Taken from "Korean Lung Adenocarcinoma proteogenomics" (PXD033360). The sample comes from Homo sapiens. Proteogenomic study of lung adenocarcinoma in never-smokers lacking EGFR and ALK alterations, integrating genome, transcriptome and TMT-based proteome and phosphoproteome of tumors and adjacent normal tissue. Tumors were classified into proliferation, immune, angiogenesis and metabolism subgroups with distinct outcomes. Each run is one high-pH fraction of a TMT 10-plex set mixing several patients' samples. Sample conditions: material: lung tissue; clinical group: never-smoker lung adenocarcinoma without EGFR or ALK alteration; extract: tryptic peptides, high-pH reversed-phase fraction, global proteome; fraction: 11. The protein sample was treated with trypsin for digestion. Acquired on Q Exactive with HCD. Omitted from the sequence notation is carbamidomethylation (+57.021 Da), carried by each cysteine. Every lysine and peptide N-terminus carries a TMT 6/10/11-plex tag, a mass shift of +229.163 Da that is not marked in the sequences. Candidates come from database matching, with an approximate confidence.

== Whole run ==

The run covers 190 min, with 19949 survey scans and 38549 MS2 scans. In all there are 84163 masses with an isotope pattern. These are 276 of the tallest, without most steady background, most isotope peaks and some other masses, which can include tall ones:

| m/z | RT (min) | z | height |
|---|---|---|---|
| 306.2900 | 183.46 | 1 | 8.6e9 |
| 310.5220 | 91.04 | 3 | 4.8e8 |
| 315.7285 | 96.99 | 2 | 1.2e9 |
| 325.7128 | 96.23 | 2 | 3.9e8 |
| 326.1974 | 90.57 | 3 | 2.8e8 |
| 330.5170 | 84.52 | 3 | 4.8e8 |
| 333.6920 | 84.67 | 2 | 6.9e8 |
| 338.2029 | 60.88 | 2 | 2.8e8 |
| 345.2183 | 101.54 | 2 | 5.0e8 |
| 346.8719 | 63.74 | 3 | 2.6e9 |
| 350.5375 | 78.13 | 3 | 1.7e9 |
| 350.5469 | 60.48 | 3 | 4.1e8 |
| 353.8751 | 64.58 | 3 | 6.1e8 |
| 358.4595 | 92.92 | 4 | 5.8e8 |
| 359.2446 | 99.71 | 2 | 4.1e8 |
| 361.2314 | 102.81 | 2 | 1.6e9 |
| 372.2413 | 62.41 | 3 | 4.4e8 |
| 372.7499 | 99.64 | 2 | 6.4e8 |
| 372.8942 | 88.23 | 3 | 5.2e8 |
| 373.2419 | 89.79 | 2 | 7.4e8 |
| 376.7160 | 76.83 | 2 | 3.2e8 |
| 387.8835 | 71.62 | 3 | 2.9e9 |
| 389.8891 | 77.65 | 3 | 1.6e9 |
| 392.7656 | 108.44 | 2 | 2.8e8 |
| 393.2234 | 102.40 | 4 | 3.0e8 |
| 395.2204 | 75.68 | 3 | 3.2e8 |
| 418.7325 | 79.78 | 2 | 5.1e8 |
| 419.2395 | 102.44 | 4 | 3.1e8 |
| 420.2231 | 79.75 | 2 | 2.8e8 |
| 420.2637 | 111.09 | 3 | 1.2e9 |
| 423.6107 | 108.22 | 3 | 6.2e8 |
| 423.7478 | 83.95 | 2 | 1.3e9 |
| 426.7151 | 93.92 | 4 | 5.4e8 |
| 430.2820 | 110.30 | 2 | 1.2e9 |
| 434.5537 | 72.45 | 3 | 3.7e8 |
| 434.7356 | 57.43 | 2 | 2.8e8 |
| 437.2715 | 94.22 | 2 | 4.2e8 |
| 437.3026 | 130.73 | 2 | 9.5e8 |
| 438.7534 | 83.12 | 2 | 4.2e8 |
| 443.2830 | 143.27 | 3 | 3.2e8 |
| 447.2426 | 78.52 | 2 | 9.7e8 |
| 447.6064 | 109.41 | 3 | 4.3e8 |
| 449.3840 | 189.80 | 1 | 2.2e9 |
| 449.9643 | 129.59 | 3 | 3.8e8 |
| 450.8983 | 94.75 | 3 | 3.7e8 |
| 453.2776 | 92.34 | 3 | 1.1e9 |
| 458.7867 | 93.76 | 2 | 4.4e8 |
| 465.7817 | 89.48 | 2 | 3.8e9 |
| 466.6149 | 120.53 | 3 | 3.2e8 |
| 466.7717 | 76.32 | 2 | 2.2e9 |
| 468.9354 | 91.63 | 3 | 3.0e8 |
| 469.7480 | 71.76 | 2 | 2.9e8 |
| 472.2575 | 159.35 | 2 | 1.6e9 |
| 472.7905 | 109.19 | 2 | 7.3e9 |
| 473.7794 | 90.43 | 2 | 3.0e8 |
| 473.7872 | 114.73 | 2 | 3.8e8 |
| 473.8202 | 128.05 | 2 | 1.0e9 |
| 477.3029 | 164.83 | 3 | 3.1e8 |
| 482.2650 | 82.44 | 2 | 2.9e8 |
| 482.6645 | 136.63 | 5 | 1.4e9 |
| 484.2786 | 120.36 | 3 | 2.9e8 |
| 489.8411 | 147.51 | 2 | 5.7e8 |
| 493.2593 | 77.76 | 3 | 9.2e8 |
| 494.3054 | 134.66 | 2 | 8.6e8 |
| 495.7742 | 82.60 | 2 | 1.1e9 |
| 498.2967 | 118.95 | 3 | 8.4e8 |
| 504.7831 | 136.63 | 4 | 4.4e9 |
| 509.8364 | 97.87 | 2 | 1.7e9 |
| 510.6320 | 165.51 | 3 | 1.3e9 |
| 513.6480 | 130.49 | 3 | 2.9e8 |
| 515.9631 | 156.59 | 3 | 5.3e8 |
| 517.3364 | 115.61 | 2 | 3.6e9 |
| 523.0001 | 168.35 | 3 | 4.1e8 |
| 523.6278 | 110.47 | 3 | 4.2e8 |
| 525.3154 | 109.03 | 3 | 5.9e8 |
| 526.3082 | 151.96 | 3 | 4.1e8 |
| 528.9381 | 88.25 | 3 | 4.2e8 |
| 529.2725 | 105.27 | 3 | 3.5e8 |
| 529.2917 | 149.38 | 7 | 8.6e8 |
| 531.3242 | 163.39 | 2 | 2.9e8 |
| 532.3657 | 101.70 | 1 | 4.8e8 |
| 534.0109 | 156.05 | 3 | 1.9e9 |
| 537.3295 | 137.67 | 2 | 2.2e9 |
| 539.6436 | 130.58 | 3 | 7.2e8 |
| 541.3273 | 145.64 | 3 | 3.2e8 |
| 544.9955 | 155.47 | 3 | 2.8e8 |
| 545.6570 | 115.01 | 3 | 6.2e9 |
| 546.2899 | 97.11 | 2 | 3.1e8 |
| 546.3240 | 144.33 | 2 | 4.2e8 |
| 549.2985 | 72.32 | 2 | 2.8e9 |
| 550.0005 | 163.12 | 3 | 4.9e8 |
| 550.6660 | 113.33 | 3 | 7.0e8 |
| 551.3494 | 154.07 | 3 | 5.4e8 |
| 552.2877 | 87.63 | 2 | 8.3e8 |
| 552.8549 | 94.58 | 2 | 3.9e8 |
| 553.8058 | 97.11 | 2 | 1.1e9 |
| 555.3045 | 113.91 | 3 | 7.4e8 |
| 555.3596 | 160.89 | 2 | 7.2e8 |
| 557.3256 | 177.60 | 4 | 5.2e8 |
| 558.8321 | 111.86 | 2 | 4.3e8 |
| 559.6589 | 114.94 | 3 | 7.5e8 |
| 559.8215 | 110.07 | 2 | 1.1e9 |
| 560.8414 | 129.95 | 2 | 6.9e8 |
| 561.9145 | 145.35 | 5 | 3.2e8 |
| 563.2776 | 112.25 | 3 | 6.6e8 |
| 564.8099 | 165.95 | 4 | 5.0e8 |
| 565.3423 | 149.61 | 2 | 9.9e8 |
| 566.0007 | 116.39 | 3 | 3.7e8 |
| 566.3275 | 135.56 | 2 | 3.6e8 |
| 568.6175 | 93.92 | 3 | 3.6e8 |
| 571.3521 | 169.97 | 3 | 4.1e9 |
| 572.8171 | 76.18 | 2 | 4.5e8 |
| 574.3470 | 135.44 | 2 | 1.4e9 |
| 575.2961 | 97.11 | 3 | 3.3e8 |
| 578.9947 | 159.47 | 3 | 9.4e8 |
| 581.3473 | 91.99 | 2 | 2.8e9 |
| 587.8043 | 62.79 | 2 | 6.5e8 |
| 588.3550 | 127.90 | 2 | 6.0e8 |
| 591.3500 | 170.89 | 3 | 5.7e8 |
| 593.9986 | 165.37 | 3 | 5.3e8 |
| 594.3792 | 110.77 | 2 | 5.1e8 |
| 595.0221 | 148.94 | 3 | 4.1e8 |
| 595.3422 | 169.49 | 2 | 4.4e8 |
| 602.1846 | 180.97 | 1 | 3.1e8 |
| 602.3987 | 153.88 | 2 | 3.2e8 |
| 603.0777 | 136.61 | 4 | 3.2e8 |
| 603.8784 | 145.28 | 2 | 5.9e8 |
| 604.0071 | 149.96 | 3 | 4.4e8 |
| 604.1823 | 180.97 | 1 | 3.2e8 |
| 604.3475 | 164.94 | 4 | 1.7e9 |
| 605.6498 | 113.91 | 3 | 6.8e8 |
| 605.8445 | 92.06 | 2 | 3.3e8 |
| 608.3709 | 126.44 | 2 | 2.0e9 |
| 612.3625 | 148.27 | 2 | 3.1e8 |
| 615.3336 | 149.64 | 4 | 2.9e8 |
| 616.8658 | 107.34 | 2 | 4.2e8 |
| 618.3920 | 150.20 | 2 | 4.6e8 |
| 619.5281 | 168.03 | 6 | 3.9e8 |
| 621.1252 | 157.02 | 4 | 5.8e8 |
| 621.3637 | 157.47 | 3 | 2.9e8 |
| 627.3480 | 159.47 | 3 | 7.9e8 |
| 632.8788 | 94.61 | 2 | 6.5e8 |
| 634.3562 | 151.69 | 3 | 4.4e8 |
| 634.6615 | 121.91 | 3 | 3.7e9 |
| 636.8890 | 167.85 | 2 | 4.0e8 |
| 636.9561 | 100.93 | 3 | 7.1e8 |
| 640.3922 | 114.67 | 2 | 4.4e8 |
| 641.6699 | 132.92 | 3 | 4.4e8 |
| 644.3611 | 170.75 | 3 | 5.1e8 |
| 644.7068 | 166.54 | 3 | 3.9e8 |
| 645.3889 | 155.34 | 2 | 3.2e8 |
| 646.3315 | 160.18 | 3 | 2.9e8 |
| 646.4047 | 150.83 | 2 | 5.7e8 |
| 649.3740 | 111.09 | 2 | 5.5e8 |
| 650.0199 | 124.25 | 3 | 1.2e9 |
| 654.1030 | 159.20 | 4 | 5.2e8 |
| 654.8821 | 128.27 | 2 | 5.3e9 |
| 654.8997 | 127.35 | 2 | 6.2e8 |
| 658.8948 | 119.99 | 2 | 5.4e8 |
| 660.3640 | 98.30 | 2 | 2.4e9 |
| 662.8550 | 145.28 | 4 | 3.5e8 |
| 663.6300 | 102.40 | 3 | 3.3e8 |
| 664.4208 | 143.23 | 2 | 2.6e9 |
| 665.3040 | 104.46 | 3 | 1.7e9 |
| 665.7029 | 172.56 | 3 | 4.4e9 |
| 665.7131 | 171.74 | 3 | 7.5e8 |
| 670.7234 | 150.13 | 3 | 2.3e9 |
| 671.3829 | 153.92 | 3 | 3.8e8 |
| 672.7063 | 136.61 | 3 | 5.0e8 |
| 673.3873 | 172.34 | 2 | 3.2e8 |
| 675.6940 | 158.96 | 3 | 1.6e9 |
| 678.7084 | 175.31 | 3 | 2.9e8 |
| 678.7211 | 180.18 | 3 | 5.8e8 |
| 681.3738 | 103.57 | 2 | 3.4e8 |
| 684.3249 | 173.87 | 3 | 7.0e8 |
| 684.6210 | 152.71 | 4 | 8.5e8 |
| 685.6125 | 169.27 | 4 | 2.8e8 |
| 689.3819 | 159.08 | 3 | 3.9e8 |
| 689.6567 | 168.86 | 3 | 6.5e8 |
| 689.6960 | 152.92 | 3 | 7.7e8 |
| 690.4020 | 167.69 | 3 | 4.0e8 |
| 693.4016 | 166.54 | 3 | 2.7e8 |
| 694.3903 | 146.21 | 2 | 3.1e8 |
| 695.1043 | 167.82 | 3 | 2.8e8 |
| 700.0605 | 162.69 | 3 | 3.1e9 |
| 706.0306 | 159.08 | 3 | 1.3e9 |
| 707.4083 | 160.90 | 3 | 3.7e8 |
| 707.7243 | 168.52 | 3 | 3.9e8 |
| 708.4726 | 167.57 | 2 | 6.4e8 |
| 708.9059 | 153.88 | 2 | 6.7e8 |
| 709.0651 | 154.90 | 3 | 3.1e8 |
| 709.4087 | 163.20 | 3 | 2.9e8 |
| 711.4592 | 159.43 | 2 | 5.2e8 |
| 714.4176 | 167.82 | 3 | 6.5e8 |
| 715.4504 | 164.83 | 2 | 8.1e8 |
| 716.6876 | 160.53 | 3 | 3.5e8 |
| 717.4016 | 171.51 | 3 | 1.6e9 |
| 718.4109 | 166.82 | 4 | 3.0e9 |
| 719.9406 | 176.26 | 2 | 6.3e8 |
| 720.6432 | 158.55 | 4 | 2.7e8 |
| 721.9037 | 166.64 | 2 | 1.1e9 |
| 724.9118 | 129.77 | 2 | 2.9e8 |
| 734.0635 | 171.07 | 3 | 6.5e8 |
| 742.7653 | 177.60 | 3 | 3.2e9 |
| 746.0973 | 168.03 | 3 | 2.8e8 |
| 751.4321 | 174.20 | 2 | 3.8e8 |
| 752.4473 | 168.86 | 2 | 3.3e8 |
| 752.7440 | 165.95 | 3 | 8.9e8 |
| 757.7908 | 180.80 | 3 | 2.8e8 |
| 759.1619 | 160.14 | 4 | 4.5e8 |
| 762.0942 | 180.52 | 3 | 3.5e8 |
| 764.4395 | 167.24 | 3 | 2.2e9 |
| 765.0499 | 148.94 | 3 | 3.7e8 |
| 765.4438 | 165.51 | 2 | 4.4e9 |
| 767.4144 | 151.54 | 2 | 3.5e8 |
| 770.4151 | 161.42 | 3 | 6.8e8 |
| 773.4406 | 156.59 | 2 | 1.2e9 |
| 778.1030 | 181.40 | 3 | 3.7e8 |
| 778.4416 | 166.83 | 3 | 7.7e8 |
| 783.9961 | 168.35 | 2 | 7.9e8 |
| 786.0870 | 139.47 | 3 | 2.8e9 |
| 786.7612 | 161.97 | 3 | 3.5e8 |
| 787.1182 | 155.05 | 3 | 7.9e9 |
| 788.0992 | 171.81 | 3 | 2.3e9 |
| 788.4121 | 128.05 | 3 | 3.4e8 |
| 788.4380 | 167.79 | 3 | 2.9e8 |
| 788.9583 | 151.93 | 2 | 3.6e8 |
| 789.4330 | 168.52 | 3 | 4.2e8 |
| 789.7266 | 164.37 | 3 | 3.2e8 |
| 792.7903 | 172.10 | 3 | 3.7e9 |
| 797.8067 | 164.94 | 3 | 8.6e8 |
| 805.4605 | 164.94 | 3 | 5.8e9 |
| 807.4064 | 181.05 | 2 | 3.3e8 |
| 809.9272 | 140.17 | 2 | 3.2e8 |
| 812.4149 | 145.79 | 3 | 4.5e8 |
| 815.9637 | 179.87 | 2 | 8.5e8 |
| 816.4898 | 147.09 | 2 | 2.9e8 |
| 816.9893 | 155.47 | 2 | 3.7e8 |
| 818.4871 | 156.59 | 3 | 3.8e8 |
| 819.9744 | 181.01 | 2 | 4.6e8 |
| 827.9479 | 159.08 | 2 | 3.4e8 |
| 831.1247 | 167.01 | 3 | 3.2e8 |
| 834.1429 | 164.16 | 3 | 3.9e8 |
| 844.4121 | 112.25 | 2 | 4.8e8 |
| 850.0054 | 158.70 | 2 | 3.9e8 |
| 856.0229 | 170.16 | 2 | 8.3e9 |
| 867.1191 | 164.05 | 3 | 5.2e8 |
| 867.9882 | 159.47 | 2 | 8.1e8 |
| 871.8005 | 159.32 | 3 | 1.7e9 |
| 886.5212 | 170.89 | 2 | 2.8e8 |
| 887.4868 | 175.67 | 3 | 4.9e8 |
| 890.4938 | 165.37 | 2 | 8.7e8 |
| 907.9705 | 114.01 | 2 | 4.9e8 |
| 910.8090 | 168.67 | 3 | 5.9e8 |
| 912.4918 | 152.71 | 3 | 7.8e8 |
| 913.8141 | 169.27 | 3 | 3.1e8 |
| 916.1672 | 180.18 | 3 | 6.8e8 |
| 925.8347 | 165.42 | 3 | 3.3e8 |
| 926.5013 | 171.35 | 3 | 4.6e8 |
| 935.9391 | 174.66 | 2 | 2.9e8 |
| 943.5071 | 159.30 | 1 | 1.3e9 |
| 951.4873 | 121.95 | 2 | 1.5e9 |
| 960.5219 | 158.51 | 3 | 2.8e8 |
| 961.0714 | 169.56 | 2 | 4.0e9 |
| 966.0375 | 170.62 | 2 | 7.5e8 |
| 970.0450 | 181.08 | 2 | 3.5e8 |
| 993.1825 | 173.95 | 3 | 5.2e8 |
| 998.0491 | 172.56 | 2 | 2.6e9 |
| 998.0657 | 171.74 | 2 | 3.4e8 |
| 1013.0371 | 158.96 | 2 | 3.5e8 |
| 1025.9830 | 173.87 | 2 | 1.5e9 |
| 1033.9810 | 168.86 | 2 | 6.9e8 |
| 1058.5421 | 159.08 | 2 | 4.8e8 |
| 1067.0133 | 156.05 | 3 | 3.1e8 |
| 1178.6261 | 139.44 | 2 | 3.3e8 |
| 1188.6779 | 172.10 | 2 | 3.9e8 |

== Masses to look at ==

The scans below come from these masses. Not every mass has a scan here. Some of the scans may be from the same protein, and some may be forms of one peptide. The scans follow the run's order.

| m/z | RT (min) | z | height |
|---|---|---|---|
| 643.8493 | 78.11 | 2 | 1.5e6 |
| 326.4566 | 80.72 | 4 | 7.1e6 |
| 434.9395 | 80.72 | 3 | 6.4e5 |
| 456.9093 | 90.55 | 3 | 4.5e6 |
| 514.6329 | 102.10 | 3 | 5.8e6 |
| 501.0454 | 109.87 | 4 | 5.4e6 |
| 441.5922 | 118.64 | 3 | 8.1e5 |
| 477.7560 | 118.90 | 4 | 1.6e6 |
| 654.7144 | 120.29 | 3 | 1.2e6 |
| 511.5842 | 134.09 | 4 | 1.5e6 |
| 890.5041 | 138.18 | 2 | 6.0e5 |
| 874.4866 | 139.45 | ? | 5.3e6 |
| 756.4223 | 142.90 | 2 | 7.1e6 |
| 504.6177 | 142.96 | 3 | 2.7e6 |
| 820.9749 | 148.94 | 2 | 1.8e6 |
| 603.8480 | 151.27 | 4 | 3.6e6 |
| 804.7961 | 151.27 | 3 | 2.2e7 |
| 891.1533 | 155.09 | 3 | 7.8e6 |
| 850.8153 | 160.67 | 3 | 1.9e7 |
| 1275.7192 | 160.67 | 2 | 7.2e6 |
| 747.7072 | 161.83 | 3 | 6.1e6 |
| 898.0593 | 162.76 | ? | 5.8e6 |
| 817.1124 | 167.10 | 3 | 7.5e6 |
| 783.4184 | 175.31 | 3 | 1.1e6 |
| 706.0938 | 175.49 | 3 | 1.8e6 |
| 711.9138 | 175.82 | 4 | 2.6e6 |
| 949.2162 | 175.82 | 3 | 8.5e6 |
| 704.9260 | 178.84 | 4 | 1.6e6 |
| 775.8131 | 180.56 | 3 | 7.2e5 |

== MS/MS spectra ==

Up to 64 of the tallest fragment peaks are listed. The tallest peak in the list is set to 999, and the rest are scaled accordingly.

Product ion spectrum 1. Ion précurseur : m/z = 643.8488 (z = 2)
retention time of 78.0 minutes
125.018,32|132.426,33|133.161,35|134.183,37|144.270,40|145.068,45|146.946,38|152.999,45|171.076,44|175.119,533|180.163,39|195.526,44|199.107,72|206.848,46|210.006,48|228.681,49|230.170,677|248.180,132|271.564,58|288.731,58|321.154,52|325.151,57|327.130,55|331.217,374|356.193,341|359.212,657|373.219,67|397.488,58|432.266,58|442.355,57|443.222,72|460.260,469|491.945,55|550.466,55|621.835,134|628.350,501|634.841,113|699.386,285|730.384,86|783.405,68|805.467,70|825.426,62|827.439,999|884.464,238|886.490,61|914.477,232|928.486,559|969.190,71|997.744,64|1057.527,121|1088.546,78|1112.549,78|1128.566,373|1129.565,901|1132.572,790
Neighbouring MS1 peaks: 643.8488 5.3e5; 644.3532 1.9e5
Rank 1: ETPAAQSPTR
ID confidence: 0.99
Not ruled out: -
Peak identities:
y1	175.119
int TP	199.107
cleaved tag	230.170
a1	331.217
y3-NH3	356.193
b1	359.212
y3	373.219
a2	432.266
y4-NH3	443.222
b2	460.260
b4	628.350
prec-H2O^2	634.841
b5	699.386
y7	730.384
b6	827.439
b7	914.477
y9	928.486

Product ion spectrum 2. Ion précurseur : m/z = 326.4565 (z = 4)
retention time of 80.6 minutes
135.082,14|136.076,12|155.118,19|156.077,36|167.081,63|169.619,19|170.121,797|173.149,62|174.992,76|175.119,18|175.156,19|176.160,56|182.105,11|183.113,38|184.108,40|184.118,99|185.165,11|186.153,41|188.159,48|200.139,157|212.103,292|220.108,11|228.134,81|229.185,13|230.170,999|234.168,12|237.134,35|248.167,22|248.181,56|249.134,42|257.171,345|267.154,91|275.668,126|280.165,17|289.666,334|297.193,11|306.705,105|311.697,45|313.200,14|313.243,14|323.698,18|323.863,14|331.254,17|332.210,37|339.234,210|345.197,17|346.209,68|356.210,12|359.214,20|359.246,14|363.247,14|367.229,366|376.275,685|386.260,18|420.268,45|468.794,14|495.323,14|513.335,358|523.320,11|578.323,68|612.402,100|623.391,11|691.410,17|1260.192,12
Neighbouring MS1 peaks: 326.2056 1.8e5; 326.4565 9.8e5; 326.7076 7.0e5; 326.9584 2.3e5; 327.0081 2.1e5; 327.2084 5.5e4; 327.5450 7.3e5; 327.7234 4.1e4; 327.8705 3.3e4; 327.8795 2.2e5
Rank 1: HPNLVHK
ID confidence: 0.99
Not ruled out: -
Peak identities:
int PN-CO	184.108
b1^2	184.118
int NL-CO	200.139
int PN	212.103
int NL	228.134
cleaved tag	230.170
int VH	237.134
y2^2	257.171
b3^2	289.666
y3^2	306.705
a1	339.234
b4^2	346.209
y1-NH3	359.246
y4^2	363.247
b1	367.229
y1	376.275
y5^2	420.268
y6^2	468.794
y2-H2O	495.323
y2	513.335
b3	578.323
y3	612.402
b4	691.410

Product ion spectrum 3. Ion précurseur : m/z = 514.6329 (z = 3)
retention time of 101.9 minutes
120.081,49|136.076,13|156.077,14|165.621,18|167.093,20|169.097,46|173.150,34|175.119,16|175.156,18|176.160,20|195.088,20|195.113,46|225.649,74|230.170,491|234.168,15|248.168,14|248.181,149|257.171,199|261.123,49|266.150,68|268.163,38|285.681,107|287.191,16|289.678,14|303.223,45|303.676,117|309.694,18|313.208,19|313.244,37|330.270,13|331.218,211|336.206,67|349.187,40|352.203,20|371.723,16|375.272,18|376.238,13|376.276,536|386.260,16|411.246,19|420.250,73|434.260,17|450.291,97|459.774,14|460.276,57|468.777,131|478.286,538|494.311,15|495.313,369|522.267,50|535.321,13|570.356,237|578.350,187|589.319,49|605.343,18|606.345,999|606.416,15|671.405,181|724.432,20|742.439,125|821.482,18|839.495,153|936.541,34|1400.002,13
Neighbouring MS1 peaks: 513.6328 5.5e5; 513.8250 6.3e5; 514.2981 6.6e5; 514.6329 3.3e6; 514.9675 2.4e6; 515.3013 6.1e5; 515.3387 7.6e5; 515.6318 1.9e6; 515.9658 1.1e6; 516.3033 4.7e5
Rank 1: TFQPPATGHK
ID confidence: 0.99
Not ruled out: -
Peak identities:
imm(F)	120.081
int GH-CO	167.093
int PA	169.097
int GH	195.088
int PP	195.113
cleaved tag	230.170
y2^2	257.171
int PPA	266.150
y3^2	285.681
a1	303.223
b1	331.218
y4^2	336.206
y5^2	371.723
y1	376.276
y6-H2O^2	411.246
y6^2	420.250
a2	450.291
y7-H2O^2	459.774
b2-H2O	460.276
y7^2	468.777
b2	478.286
y3	570.356
a3	578.350
b3-NH3	589.319
b3	606.345
y4	671.405
y5-H2O	724.432
y5	742.439
y6-H2O	821.482
y6	839.495
y7	936.541

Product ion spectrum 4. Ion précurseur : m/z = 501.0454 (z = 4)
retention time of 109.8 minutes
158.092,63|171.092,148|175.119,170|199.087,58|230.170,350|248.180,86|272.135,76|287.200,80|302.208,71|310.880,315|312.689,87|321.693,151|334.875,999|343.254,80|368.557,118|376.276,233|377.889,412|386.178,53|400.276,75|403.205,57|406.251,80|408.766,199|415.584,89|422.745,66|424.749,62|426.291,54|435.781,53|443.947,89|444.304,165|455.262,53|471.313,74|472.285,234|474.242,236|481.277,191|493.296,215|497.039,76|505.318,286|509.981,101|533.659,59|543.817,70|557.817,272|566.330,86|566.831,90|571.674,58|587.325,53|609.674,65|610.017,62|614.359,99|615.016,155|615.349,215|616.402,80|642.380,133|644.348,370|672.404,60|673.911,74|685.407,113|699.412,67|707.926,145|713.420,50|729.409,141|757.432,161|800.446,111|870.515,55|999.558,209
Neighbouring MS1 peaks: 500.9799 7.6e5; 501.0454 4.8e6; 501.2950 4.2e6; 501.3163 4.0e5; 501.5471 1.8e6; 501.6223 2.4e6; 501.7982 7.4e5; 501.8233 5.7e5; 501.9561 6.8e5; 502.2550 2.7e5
Rank 1: GSRKDEILGIANNR
ID confidence: 0.99
Not ruled out: -
Peak identities:
y1-NH3	158.092
y1	175.119
cleaved tag	230.170
y2-NH3	272.135
b5^3	334.875
b6^3	377.889
y3-NH3	386.178
y3	403.205
b7^3	415.584
b4-NH3^2	435.781
b9^3	472.285
y4	474.242
b5-NH3^2	493.296
b10^3	509.981
b11^3	533.659
b6-NH3^2	557.817
b6^2	566.330
b6^2 isotope	566.831
b12^3	571.674
y5	587.325
b7-NH3^2	614.359
y6	644.348
b9-NH3^2	699.412
b9^2	707.926
y7	757.432
y8	870.515
y9	999.558

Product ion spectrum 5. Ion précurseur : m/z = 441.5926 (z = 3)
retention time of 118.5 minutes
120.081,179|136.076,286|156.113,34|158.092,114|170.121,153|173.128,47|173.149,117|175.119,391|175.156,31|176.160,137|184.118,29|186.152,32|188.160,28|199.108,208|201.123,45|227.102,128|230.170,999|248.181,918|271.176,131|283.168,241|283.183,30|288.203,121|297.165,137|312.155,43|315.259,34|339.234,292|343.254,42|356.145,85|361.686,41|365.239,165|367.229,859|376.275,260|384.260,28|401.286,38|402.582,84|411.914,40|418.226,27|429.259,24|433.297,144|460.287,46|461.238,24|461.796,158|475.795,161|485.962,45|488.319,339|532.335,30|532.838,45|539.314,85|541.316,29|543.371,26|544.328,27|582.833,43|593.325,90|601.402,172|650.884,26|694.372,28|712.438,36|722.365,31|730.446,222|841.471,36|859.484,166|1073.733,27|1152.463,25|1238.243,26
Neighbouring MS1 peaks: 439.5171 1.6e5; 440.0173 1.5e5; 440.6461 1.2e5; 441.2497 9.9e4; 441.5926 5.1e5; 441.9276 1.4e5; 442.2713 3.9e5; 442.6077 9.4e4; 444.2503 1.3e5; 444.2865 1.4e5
Rank 1: HPEELSLLR
ID confidence: 0.99
Not ruled out: -
Peak identities:
y1-NH3	158.092
y1	175.119
b1^2	184.118
cleaved tag	230.170
y2-NH3	271.176
y2	288.203
b3^2	297.165
a1	339.234
int PEE	356.145
b4^2	361.686
b1	367.229
y3-NH3	384.260
y3	401.286
b5^2	418.226
y4	488.319
b3	593.325
y5	601.402
a4	694.372
y6-H2O	712.438
b4	722.365
y6	730.446
y7-H2O	841.471
y7	859.484

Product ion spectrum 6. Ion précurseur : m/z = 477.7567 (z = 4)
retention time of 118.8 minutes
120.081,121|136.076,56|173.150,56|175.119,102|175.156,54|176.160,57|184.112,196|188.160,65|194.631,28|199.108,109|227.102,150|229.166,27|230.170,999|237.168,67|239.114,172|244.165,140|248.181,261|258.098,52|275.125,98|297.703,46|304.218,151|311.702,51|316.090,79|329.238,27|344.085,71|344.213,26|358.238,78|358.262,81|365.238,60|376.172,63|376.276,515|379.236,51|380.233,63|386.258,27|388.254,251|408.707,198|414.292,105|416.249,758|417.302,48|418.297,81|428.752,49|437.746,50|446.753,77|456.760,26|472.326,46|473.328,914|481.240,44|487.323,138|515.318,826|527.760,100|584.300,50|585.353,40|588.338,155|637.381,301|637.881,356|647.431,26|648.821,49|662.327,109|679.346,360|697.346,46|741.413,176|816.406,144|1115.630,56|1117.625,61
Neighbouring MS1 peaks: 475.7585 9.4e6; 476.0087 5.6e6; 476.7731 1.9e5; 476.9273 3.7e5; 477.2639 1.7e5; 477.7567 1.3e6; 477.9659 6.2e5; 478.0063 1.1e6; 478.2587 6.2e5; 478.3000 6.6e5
Rank 1: no peptide assigned

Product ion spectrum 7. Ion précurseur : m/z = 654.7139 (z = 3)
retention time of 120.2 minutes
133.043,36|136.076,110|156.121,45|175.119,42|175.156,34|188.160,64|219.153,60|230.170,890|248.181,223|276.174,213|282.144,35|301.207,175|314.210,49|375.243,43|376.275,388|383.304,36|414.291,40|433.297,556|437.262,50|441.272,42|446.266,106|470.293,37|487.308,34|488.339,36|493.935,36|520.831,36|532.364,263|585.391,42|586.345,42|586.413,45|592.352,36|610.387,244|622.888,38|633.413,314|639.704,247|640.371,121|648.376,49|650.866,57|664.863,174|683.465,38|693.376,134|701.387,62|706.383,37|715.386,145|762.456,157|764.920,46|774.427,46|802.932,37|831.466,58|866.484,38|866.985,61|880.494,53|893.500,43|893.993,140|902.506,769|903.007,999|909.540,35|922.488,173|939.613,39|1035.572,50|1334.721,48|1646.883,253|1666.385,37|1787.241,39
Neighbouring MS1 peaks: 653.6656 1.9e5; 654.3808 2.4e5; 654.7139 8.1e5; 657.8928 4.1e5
Rank 1: ALGRPTTLCETVGK at M+1
ID confidence: 0.99
Not ruled out: -
Peak identities:
imm(C(cam))	133.043
cleaved tag	230.170
b1	301.207
b4^2	314.210
y1	376.275
b2	414.291
y2	433.297
y3	532.364
b4-NH3	610.387
y4	633.413
prec-H2O^3	648.376
b10^2	664.863
b11-H2O^2	706.383
b11^2	715.386
y5	762.456
b12^2	764.920
y12^2	774.427
b7-NH3	909.540
y6	922.488
y7	1035.572
y10	1334.721

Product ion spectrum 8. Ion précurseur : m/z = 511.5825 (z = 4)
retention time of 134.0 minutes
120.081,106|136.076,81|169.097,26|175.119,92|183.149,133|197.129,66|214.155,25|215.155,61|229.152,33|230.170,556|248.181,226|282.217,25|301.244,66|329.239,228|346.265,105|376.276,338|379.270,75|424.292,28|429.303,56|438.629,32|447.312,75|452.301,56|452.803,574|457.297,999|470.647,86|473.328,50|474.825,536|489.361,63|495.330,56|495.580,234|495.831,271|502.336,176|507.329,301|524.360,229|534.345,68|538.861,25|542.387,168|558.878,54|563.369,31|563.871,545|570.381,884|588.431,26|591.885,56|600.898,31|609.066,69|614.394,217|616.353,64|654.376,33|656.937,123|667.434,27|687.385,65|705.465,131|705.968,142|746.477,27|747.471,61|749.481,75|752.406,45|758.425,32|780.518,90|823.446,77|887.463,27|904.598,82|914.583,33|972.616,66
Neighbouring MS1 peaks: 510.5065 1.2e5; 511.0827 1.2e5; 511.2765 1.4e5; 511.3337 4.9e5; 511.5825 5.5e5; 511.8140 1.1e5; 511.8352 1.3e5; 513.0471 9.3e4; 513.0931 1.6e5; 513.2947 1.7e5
Rank 1: VQIPIM[+15.9949]LVGNKK
ID confidence: 0.90
Not ruled out: -
Peak identities:
cleaved tag	230.170
a1	301.244
b1	329.239
y1	376.276
y3^2	424.292
a2	429.303
y4^2	452.803
b2	457.297
prec-CH4SO^4	495.580
prec-CH4SO^4 isotope	495.831
y5^2	502.336
a3	542.387
y6^2	558.878
b3	570.381
b4	667.434
b5	780.518
y4	904.598

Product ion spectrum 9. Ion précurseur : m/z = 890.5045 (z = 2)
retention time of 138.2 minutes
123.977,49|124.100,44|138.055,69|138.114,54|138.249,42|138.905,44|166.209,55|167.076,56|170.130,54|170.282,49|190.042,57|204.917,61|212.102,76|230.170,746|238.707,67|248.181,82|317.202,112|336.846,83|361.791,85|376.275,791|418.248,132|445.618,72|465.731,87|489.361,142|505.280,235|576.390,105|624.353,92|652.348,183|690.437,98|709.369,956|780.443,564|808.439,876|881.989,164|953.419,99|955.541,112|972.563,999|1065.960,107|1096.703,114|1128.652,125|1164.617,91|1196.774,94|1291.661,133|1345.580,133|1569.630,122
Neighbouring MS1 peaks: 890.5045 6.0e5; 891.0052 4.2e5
Rank 1: STSFGVPNANSIK
ID confidence: 0.99
Not ruled out: -
Peak identities:
int PN	212.102
cleaved tag	230.170
b1	317.202
y1	376.275
b2	418.248
y2	489.361
b3	505.280
y3	576.390
a4	624.353
b4	652.348
y4	690.437
b5	709.369
a6	780.443
b6	808.439
prec-NH3^2	881.989
y7-NH3	955.541
y7	972.563
y9	1128.652

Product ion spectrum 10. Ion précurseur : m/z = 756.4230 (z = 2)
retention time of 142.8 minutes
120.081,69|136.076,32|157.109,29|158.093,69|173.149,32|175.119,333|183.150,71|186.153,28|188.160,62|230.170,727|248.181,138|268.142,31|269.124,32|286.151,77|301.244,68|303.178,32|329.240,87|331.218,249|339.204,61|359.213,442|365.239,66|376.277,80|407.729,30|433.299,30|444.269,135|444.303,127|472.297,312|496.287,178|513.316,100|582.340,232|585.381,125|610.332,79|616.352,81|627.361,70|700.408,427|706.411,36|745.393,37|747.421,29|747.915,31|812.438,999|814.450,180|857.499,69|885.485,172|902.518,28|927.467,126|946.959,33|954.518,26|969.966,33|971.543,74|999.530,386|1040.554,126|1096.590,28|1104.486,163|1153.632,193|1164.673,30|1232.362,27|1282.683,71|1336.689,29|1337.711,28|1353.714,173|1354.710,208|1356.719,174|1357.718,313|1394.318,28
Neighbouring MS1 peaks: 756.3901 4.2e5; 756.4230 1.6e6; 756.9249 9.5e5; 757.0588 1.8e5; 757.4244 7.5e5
Rank 1: ELLDGGANPLQR
ID confidence: 0.99
Not ruled out: -
Peak identities:
y1-H2O	157.109
y1-NH3	158.093
y1	175.119
cleaved tag	230.170
y2-NH3	286.151
y2	303.178
a1	331.218
int PLQ	339.204
b1	359.213
a2	444.303
b2	472.297
y4-NH3	496.287
y4	513.316
b3	585.381
y5-NH3	610.332
y5	627.361
b4	700.408
prec-H2O^2	747.421
prec-NH3^2	747.915
y8	812.438
b6	814.450
a7	857.499
b7	885.485
y9	927.467
b8	999.530
y10	1040.554
b9	1096.590
y11	1153.632

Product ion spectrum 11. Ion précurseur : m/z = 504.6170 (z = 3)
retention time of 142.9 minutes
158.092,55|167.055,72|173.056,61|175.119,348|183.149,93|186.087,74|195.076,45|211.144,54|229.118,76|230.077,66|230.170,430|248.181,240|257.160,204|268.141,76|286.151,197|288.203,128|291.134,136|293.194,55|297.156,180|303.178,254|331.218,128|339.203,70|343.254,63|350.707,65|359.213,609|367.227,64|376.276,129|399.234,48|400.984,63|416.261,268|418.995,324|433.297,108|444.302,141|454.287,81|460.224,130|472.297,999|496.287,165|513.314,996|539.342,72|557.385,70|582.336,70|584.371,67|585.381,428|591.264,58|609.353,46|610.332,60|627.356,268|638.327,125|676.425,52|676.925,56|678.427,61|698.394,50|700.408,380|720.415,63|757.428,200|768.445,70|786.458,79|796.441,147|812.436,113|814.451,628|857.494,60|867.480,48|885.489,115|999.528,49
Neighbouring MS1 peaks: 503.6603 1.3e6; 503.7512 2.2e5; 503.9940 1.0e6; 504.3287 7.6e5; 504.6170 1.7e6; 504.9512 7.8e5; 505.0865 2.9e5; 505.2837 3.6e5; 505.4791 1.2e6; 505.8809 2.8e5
The same neutral mass as scan 10, at another charge and at about the same time. The peaks in common include scan 10's b6, b7, b8, y1, y2, y4, y5 and y8.
Rank 1: ELLDGGANPLQR
ID confidence: 0.99
Not ruled out: -
Peak identities:
y1-NH3	158.092
int DG	173.056
y1	175.119
int PL-CO	183.149
int AN	186.087
int PL	211.144
int LD	229.118
int DGG	230.077
cleaved tag	230.170
y4^2	257.160
y2-NH3	286.151
y2	303.178
a1	331.218
int PLQ	339.203
b1	359.213
y3-NH3	399.234
y3	416.261
a2	444.302
b2-H2O	454.287
b2	472.297
y4-NH3	496.287
y4	513.314
a3	557.385
b3	585.381
y5-NH3	610.332
y5	627.356
y6	698.394
b4	700.408
b5	757.428
a6	786.458
b6-H2O	796.441
y8	812.436
b6	814.451
a7	857.494
b7-H2O	867.480
b7	885.489
b8	999.528

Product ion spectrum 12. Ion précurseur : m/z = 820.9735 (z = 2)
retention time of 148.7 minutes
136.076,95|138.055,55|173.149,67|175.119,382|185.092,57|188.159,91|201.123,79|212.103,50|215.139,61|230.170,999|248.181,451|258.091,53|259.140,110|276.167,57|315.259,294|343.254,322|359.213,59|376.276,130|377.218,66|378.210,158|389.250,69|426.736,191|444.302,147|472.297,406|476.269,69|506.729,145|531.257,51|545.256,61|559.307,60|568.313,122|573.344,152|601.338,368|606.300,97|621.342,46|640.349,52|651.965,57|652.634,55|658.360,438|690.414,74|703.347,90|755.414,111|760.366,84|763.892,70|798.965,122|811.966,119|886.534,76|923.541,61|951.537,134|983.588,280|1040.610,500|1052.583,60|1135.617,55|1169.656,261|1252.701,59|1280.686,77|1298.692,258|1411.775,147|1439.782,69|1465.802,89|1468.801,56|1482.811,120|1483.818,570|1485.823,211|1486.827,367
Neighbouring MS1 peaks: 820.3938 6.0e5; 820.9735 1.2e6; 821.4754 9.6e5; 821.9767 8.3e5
Rank 1: LEEGPPVTTVLTR
ID confidence: 0.99
Not ruled out: -
Peak identities:
y1	175.119
int VT	201.123
int LT	215.139
cleaved tag	230.170
y2-NH3	259.140
y2	276.167
a1	315.259
b1	343.254
y3	389.250
a2	444.302
b2	472.297
a3	573.344
b3	601.338
b4-H2O	640.349
b4	658.360
y6	690.414
b5	755.414
prec-H2O^2	811.966
y8	886.534
a7	923.541
b7	951.537
y9	983.588
y10	1040.610
b8	1052.583
b9-H2O	1135.617
y11	1169.656
b10	1252.701
y12-H2O	1280.686
y12	1298.692

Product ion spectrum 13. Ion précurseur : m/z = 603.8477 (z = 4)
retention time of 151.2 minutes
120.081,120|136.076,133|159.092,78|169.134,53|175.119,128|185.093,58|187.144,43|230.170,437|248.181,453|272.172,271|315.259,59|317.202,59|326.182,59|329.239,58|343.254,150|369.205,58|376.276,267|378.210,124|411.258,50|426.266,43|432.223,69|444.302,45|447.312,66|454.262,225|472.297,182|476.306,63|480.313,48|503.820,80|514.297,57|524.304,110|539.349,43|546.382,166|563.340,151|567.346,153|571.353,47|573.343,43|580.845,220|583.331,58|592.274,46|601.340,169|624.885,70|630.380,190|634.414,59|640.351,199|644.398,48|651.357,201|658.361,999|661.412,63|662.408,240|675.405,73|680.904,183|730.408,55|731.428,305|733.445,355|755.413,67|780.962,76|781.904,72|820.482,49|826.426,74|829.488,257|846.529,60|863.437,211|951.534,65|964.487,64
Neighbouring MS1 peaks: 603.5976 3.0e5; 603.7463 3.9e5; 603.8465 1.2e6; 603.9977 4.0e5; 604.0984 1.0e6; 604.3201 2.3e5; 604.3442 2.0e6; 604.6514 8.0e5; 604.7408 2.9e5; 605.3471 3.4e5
Compared with scan 12, this peptide measures about 771.43 Da heavier. Shared peaks include scan 12's b1, b2, b3, b4, b5 and b7.
Rank 1: LEEGPPVTTVLTREDGLK
ID confidence: 0.99
Not ruled out: -
Peak identities:
cleaved tag	230.170
a1	315.259
b1	343.254
y1	376.276
a2	444.302
b2	472.297
y7^2	524.304
y3	546.382
a3	573.343
y8^2	580.845
b3-H2O	583.331
b3	601.340
y9^2	630.380
b4-H2O	640.351
b4	658.361
y4	661.412
y10^2	680.904
y11^2	731.428
b5	755.413
y12^2	780.962
y13-H2O^2	820.482
y13^2	829.488
b7	951.534

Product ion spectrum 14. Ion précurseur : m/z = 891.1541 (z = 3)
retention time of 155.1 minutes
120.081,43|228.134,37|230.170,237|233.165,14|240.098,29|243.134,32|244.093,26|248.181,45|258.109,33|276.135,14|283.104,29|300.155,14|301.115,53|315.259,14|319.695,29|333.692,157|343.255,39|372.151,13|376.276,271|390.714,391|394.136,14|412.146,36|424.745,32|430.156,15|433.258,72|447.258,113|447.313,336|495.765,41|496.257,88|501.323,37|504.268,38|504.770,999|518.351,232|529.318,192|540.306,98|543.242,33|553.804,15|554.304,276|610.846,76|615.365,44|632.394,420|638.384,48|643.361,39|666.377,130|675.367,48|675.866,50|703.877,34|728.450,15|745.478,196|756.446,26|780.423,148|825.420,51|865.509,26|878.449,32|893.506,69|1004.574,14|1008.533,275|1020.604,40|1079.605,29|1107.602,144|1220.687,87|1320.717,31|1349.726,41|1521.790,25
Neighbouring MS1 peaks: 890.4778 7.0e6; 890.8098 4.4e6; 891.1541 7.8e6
Rank 1: unknown

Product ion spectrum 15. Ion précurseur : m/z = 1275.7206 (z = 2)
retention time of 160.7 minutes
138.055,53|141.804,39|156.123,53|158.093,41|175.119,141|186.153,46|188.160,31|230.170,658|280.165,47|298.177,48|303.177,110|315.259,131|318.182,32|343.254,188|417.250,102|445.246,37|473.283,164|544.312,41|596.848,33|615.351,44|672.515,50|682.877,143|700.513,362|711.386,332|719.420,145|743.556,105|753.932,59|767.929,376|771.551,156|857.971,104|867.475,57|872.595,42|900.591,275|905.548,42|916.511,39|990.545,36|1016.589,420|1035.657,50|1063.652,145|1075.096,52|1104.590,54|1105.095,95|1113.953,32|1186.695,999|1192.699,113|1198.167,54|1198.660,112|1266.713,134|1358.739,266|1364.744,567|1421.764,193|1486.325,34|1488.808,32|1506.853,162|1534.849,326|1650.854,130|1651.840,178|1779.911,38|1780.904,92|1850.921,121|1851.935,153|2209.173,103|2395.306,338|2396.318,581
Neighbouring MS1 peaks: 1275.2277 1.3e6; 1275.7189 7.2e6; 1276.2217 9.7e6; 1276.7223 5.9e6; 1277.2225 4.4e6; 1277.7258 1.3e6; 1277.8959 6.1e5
Rank 1: IKAEYEGDGIPTVFVAVAGR
ID confidence: 0.99
Not ruled out: -
Peak identities:
y1-NH3	158.093
y1	175.119
cleaved tag	230.170
int PTV-H2O	280.165
int PTV	298.177
y3	303.177
a1	315.259
int FVA	318.182
b1	343.254
int VFVA	417.250
int PTVF	445.246
y5	473.283
int PTVFV	544.312
int PTVFVA	615.351
a2	672.515
b2	700.513
y7	719.420
a3	743.556
b10^2	767.929
b3	771.551
b12-H2O^2	857.971
a4	872.595
b4	900.591
b13^2	916.511
y10	1016.589
a5	1035.657
b5	1063.652
b16^2	1075.096
y19^2	1104.590
y19^2 isotope	1105.095
y12	1186.695
b6	1192.699
prec-H2O^2	1266.713
y14	1358.739
b8	1364.744
b9	1421.764
a10	1506.853
b10	1534.849
y16	1650.854
y18	1850.921
y18 isotope	1851.935

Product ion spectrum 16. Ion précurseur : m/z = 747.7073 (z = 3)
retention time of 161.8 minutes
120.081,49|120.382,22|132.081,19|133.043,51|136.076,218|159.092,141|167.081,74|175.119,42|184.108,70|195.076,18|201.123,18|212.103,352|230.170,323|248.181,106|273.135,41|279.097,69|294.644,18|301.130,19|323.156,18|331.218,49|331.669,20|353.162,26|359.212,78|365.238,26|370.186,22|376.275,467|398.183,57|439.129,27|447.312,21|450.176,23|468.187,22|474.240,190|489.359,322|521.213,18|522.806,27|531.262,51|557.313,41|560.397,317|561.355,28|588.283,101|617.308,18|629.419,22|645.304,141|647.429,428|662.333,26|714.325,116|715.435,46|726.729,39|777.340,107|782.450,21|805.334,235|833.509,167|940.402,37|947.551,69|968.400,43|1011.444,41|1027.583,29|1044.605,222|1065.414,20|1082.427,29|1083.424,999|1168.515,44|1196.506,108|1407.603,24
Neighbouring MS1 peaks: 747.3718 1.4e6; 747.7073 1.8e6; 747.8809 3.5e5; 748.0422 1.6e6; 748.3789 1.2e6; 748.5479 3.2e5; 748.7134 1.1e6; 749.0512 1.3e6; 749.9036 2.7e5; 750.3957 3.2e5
Rank 1: EDGGGCYDIPNWSALK at M+1
ID confidence: 0.99
Not ruled out: -
Peak identities:
imm(C(cam))	133.043
imm(Y)	136.076
imm(W)	159.092
int PN-CO	184.108
int PN	212.103
cleaved tag	230.170
int NW-CO	273.135
int YD	279.097
int NW	301.130
a1	331.218
b1	359.212
y1	376.275
int PNW	398.183
int CYD	439.129
b2	474.240
y2	489.359
y7^2	522.806
b3	531.262
y3	560.397
b4	588.283
a5	617.308
y4-H2O	629.419
b5	645.304
y4	647.429
a6	777.340
b6	805.334
y5	833.509
a7	940.402
y6	947.551
b7	968.400
y7-NH3	1027.583
y7	1044.605
b8-H2O	1065.414
b8	1083.424
a9	1168.515
b9	1196.506
b11	1407.603

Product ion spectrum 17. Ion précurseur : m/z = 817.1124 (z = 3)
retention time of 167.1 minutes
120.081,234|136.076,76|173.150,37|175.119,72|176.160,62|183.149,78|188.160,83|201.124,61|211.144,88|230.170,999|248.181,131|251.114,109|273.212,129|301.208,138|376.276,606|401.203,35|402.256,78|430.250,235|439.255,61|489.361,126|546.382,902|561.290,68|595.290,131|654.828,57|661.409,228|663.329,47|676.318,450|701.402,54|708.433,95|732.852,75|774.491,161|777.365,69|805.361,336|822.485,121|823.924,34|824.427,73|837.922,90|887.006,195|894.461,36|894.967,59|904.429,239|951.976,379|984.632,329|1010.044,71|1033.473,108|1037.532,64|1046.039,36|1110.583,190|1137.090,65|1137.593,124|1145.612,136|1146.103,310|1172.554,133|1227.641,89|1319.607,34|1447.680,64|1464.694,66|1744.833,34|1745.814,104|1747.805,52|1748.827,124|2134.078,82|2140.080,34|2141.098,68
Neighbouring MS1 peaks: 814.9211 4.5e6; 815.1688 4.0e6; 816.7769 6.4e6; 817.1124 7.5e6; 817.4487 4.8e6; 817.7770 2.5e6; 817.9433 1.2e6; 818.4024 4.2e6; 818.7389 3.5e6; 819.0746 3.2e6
Rank 1: AEMDEVERFQPLLDGLK at M+1
ID confidence: 0.99
Not ruled out: -
Peak identities:
imm(F)	120.081
int PL-CO	183.149
int PL	211.144
cleaved tag	230.170
a1	273.212
b1	301.208
y1	376.276
a2	402.256
b2	430.250
int PLLD	439.255
y2	489.361
y3	546.382
b3	561.290
b8^2	595.290
y4	661.409
b4	676.318
y10^2	708.433
b10^2	732.852
y5	774.491
a5	777.365
b5	805.361
y12^2	822.485
b12^2	837.922
y13^2	887.006
b13^2	894.461
b13^2 isotope	894.967
b6	904.429
b14^2	951.976
y7	984.632
y15^2	1010.044
b7	1033.473
b8-NH3	1172.554
b9-NH3	1319.607
b10-NH3	1447.680
b10	1464.694

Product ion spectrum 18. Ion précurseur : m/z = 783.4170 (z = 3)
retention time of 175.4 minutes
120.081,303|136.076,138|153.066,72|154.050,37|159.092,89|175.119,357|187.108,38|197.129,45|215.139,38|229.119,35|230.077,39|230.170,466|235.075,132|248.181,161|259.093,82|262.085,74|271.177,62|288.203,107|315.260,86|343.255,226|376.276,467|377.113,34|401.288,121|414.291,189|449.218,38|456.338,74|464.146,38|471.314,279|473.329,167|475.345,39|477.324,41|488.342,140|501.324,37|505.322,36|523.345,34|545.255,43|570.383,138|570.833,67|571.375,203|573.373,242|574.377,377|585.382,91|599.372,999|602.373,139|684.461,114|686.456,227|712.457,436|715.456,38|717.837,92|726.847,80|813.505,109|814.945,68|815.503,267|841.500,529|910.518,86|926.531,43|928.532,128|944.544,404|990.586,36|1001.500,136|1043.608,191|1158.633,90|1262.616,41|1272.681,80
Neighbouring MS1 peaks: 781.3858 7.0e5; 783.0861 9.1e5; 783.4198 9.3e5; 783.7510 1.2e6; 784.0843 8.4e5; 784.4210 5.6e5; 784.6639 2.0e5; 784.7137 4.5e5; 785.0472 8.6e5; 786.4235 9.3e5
Rank 1: LAGQLESM[+15.9949]NDVEELTALLR at M+1
ID confidence: 0.99
Not ruled out: -
Peak identities:
y1	175.119
int LT-H2O	197.129
int LT	215.139
int VE	229.119
int ND	230.077
cleaved tag	230.170
int SM[+15.9949]	235.075
int EE	259.093
int M[+15.9949]N	262.085
y2-NH3	271.177
y2	288.203
a1	315.260
b1	343.255
int M[+15.9949]ND	377.113
y3	401.288
b2	414.291
int SM[+15.9949]ND	464.146
b3	471.314
a4	571.375
y5	573.373
y5 isotope	574.377
b4	599.372
a5	684.461
y6	686.456
b5	712.457
a6	813.505
y7	815.503
b6	841.500
b7-H2O	910.518
y8-H2O	926.531
b7	928.532
y8	944.544
y9	1043.608
y10	1158.633
y11	1272.681

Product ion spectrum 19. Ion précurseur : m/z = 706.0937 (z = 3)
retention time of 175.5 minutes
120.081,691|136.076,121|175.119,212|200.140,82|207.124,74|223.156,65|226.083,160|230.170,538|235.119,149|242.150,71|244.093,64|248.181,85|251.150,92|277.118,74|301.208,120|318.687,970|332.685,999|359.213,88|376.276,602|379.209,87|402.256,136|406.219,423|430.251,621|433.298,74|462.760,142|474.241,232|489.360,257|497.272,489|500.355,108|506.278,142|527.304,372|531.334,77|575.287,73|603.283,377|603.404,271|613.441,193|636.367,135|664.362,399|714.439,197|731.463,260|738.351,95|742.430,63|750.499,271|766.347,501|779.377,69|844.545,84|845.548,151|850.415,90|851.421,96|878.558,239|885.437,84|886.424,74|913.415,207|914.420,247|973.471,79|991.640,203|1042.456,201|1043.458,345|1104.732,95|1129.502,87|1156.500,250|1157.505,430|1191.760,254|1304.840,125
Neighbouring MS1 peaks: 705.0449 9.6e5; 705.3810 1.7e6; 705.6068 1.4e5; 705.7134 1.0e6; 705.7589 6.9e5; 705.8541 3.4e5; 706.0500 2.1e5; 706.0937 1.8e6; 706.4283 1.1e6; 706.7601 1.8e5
Rank 1: AEPHFLSILQHLLLVR at M+1
ID confidence: 0.99
Not ruled out: -
Peak identities:
imm(F)	120.081
y1	175.119
int PH-CO	207.124
int HL-CO	223.156
cleaved tag	230.170
int PH	235.119
int LQ	242.150
int HL	251.150
b1	301.208
b4^2	332.685
int LQH	379.209
a2	402.256
b5^2	406.219
b2	430.251
b6^2	462.760
b7-H2O^2	497.272
y4	500.355
b7^2	506.278
b3	527.304
y5	613.441
a4	636.367
b4	664.362
y6	750.499
y7	878.558
y8	991.640
y9	1104.732
y10	1191.760
y11	1304.840

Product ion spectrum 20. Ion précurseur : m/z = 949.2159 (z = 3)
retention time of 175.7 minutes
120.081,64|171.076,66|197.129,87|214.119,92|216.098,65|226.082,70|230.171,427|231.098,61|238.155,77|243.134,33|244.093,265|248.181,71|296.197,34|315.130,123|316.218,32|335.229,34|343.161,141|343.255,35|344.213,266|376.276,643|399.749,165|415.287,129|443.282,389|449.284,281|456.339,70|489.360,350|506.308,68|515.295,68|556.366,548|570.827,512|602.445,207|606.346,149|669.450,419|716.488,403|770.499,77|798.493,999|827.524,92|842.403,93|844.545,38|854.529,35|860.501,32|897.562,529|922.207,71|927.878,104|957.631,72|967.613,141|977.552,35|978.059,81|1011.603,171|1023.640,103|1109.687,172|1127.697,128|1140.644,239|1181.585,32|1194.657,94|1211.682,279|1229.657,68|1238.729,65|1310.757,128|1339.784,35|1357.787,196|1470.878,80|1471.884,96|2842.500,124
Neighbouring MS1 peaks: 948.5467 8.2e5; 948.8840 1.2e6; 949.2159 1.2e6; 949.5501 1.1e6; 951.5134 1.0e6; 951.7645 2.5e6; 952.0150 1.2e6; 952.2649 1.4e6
Rank 1: NVILEVNEAVLTESM[+15.9949]IQNLIK at M+1
ID confidence: 0.90
Not ruled out: -
Peak identities:
int VN	214.119
int NE-CO	216.098
int NE-H2O	226.082
cleaved tag	230.171
int TE	231.098
int LE	243.134
int NE	244.093
int NEA	315.130
a1	316.218
int EVN	343.161
b1	344.213
y1	376.276
a2	415.287
b2	443.282
y2	489.360
b3	556.366
y3	602.445
b4	669.450
y4	716.488
a5	770.499
b5	798.493
y5-NH3	827.524
y5	844.545
b6	897.562
y6	957.631
b7	1011.603
y8-CH4SO	1127.697
b8	1140.644
b9-NH3	1194.657
b9	1211.682
b10	1310.757
y10-CH4SO	1357.787
y11-CH4SO	1470.878
y11-CH4SO isotope	1471.884

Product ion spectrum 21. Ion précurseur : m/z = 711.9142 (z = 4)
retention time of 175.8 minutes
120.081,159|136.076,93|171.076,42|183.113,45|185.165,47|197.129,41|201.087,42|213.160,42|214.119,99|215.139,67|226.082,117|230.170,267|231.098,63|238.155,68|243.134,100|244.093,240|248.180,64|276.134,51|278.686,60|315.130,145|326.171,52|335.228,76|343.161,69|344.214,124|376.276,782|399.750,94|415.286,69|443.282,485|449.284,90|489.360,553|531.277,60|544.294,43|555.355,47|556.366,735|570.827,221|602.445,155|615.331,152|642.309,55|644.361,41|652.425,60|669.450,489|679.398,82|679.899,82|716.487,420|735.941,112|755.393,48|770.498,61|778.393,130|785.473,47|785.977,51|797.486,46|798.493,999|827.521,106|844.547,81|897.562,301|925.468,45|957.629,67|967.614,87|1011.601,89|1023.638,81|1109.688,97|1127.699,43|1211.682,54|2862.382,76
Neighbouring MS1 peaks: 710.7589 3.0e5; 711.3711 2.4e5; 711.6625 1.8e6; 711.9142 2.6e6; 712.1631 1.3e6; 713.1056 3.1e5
Rank 1: NVILEVNEAVLTESM[+15.9949]IQNLIK
ID confidence: 0.90
Not ruled out: -
Peak identities:
int VI-CO	185.165
int LT-H2O	197.129
int EA	201.087
int VI	213.160
int VN	214.119
int LT	215.139
int NE-H2O	226.082
cleaved tag	230.170
int TE	231.098
int LE	243.134
int NE	244.093
int NEA	315.130
int EVN	343.161
b1	344.214
y1	376.276
a2	415.286
b2	443.282
y2	489.360
b3	556.366
y3	602.445
b4-NH3	652.425
b4	669.450
y4	716.487
a5	770.498
b5	798.493
y5-NH3	827.521
y5	844.547
b6	897.562
y6	957.629
b7	1011.601
y8-CH4SO	1127.699
b9	1211.682

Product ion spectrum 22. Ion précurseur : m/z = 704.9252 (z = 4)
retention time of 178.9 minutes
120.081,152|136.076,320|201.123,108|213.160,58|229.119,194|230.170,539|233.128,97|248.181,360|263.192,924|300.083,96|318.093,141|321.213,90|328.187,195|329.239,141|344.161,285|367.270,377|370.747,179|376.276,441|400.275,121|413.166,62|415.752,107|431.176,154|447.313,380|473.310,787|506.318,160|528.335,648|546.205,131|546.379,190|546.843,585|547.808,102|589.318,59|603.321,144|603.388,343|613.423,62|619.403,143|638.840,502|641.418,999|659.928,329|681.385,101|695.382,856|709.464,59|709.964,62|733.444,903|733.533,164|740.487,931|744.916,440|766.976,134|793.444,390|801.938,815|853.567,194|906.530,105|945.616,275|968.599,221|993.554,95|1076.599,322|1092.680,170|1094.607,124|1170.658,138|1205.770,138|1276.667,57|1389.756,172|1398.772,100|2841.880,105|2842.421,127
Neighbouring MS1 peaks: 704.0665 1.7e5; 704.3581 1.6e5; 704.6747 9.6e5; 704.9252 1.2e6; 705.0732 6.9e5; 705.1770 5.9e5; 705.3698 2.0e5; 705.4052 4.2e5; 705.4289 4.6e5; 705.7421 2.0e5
Rank 1: VAQLVIDSDLDVLLFPDKK at M+1
ID confidence: 0.99
Not ruled out: -
Peak identities:
imm(F)	120.081
int ID-CO	201.123
int LV	213.160
int ID	229.119
cleaved tag	230.170
int DSD-H2O	300.083
int DSD	318.093
int VID	328.187
b1	329.239
y2^2	367.270
y1	376.276
b2	400.275
int IDSD	431.176
y4^2	473.310
b3	528.335
y5^2	546.843
y6^2	603.388
a4	613.423
b4	641.418
y7^2	659.928
y8^2	709.464
y8^2 isotope	709.964
y2	733.533
b5	740.487
y9^2	766.976
b6	853.567
y4	945.616
b7	968.599
y5	1092.680
b9	1170.658
y6	1205.770
b11	1398.772

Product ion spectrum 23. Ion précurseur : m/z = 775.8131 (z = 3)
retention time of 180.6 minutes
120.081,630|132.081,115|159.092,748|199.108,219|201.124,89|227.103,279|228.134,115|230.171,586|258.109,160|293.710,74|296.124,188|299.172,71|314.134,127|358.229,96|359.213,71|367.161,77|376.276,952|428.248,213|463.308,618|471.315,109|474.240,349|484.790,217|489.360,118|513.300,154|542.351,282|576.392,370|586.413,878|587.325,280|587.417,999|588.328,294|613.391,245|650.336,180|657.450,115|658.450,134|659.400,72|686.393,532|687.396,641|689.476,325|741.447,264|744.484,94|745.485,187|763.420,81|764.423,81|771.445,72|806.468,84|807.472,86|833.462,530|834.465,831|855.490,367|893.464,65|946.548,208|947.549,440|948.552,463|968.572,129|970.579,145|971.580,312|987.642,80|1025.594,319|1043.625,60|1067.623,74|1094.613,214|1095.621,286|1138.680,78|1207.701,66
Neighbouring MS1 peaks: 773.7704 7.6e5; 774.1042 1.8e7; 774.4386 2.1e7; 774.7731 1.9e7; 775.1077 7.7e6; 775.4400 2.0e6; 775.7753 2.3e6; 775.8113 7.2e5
Rank 1: QLAAQNLGISLANLLLSK
ID confidence: 0.99
Not ruled out: -
Peak identities:
cleaved tag	230.171
int LAN	299.172
b1	358.229
y1	376.276
y2	463.308
b2	471.315
b3	542.351
y3	576.392
b4	613.391
y4	689.476
b5	741.447
b6	855.490
b7	968.572
y7	987.642
b8	1025.594
b9	1138.680
b10-H2O	1207.701

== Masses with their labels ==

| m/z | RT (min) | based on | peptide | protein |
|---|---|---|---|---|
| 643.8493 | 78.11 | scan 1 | ETPAAQSPTR | SMTN |
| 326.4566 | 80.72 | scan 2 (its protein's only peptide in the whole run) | HPNLVHK | AGL (rests on one peptide) |
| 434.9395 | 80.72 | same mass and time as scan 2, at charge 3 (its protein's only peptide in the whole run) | HPNLVHK | AGL (rests on one peptide) |
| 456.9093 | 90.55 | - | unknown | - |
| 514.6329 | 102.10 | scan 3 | TFQPPATGHK | GSDMD |
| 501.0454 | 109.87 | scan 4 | GSRKDEILGIANNR | FERMT3 |
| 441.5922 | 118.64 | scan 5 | HPEELSLLR | FERMT3 |
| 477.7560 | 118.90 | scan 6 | unknown | - |
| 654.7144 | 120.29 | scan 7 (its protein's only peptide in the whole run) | ALGRPTTLCETVGK at M+1 | UGT2A3 (rests on one peptide) |
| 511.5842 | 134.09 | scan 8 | VQIPIM[+15.9949]LVGNKK | RHEB |
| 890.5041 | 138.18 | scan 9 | STSFGVPNANSIK | SMTN |
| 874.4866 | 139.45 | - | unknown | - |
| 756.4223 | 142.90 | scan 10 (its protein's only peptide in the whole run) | ELLDGGANPLQR | CLPB (rests on one peptide) |
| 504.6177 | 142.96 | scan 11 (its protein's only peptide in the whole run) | ELLDGGANPLQR | CLPB (rests on one peptide) |
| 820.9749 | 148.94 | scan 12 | LEEGPPVTTVLTR | PDHA1 (or a close relative) |
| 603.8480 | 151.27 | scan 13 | LEEGPPVTTVLTREDGLK | PDHA1 |
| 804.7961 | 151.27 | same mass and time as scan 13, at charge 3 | LEEGPPVTTVLTREDGLK | PDHA1 |
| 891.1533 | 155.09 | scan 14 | unknown | - |
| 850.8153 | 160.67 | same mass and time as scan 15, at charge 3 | IKAEYEGDGIPTVFVAVAGR | PAICS |
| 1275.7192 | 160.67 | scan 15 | IKAEYEGDGIPTVFVAVAGR | PAICS |
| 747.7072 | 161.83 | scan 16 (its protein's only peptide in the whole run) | EDGGGCYDIPNWSALK at M+1 | AGL (rests on one peptide) |
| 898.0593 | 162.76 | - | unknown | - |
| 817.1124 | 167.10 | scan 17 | AEMDEVERFQPLLDGLK at M+1 | DIAPH1 |
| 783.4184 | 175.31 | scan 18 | LAGQLESM[+15.9949]NDVEELTALLR at M+1 | SMTN |
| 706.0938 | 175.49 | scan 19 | AEPHFLSILQHLLLVR at M+1 | DIAPH1 |
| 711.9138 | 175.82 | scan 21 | NVILEVNEAVLTESM[+15.9949]IQNLIK | DIAPH1 |
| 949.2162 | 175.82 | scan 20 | NVILEVNEAVLTESM[+15.9949]IQNLIK at M+1 | DIAPH1 |
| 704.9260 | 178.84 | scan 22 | VAQLVIDSDLDVLLFPDKK at M+1 | GSDMD |
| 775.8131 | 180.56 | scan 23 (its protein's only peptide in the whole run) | QLAAQNLGISLANLLLSK | HMBS (rests on one peptide) |

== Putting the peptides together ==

- Scans 1, 9 and 18: 3 peptides of Smoothelin (SMTN, P53814). These scans cover residues 82-100, 271-280 and 790-802 of its 917 residues.
- Scans 2 and 16: 2 peptides of Glycogen debranching enzyme (AGL, P35573). These scans cover residues 917-932 and 1352-1358 of its 1532 residues.
- Scans 3 and 22: 2 peptides of Gasdermin-D (GSDMD, P57764). These scans cover residues 218-236 and 239-248 of its 484 residues.
- Scans 4 and 5: 2 peptides of Fermitin family homolog 3 (FERMT3, Q86UX7). These scans cover residues 135-143 and 564-577 of its 667 residues.
- Scans 12 and 13: 2 peptides of Pyruvate dehydrogenase E1 component subunit alpha, somatic form, mitochondrial (PDHA1, P08559). These scans cover residues 46-63 of its 390 residues. 1 of the peptides could also come from a close relative.
- Scans 17, 19, 20 and 21: 3 peptides of Protein diaphanous homolog 1 (DIAPH1, O60610). These scans cover residues 287-303, 406-421 and 876-896 of its 1272 residues.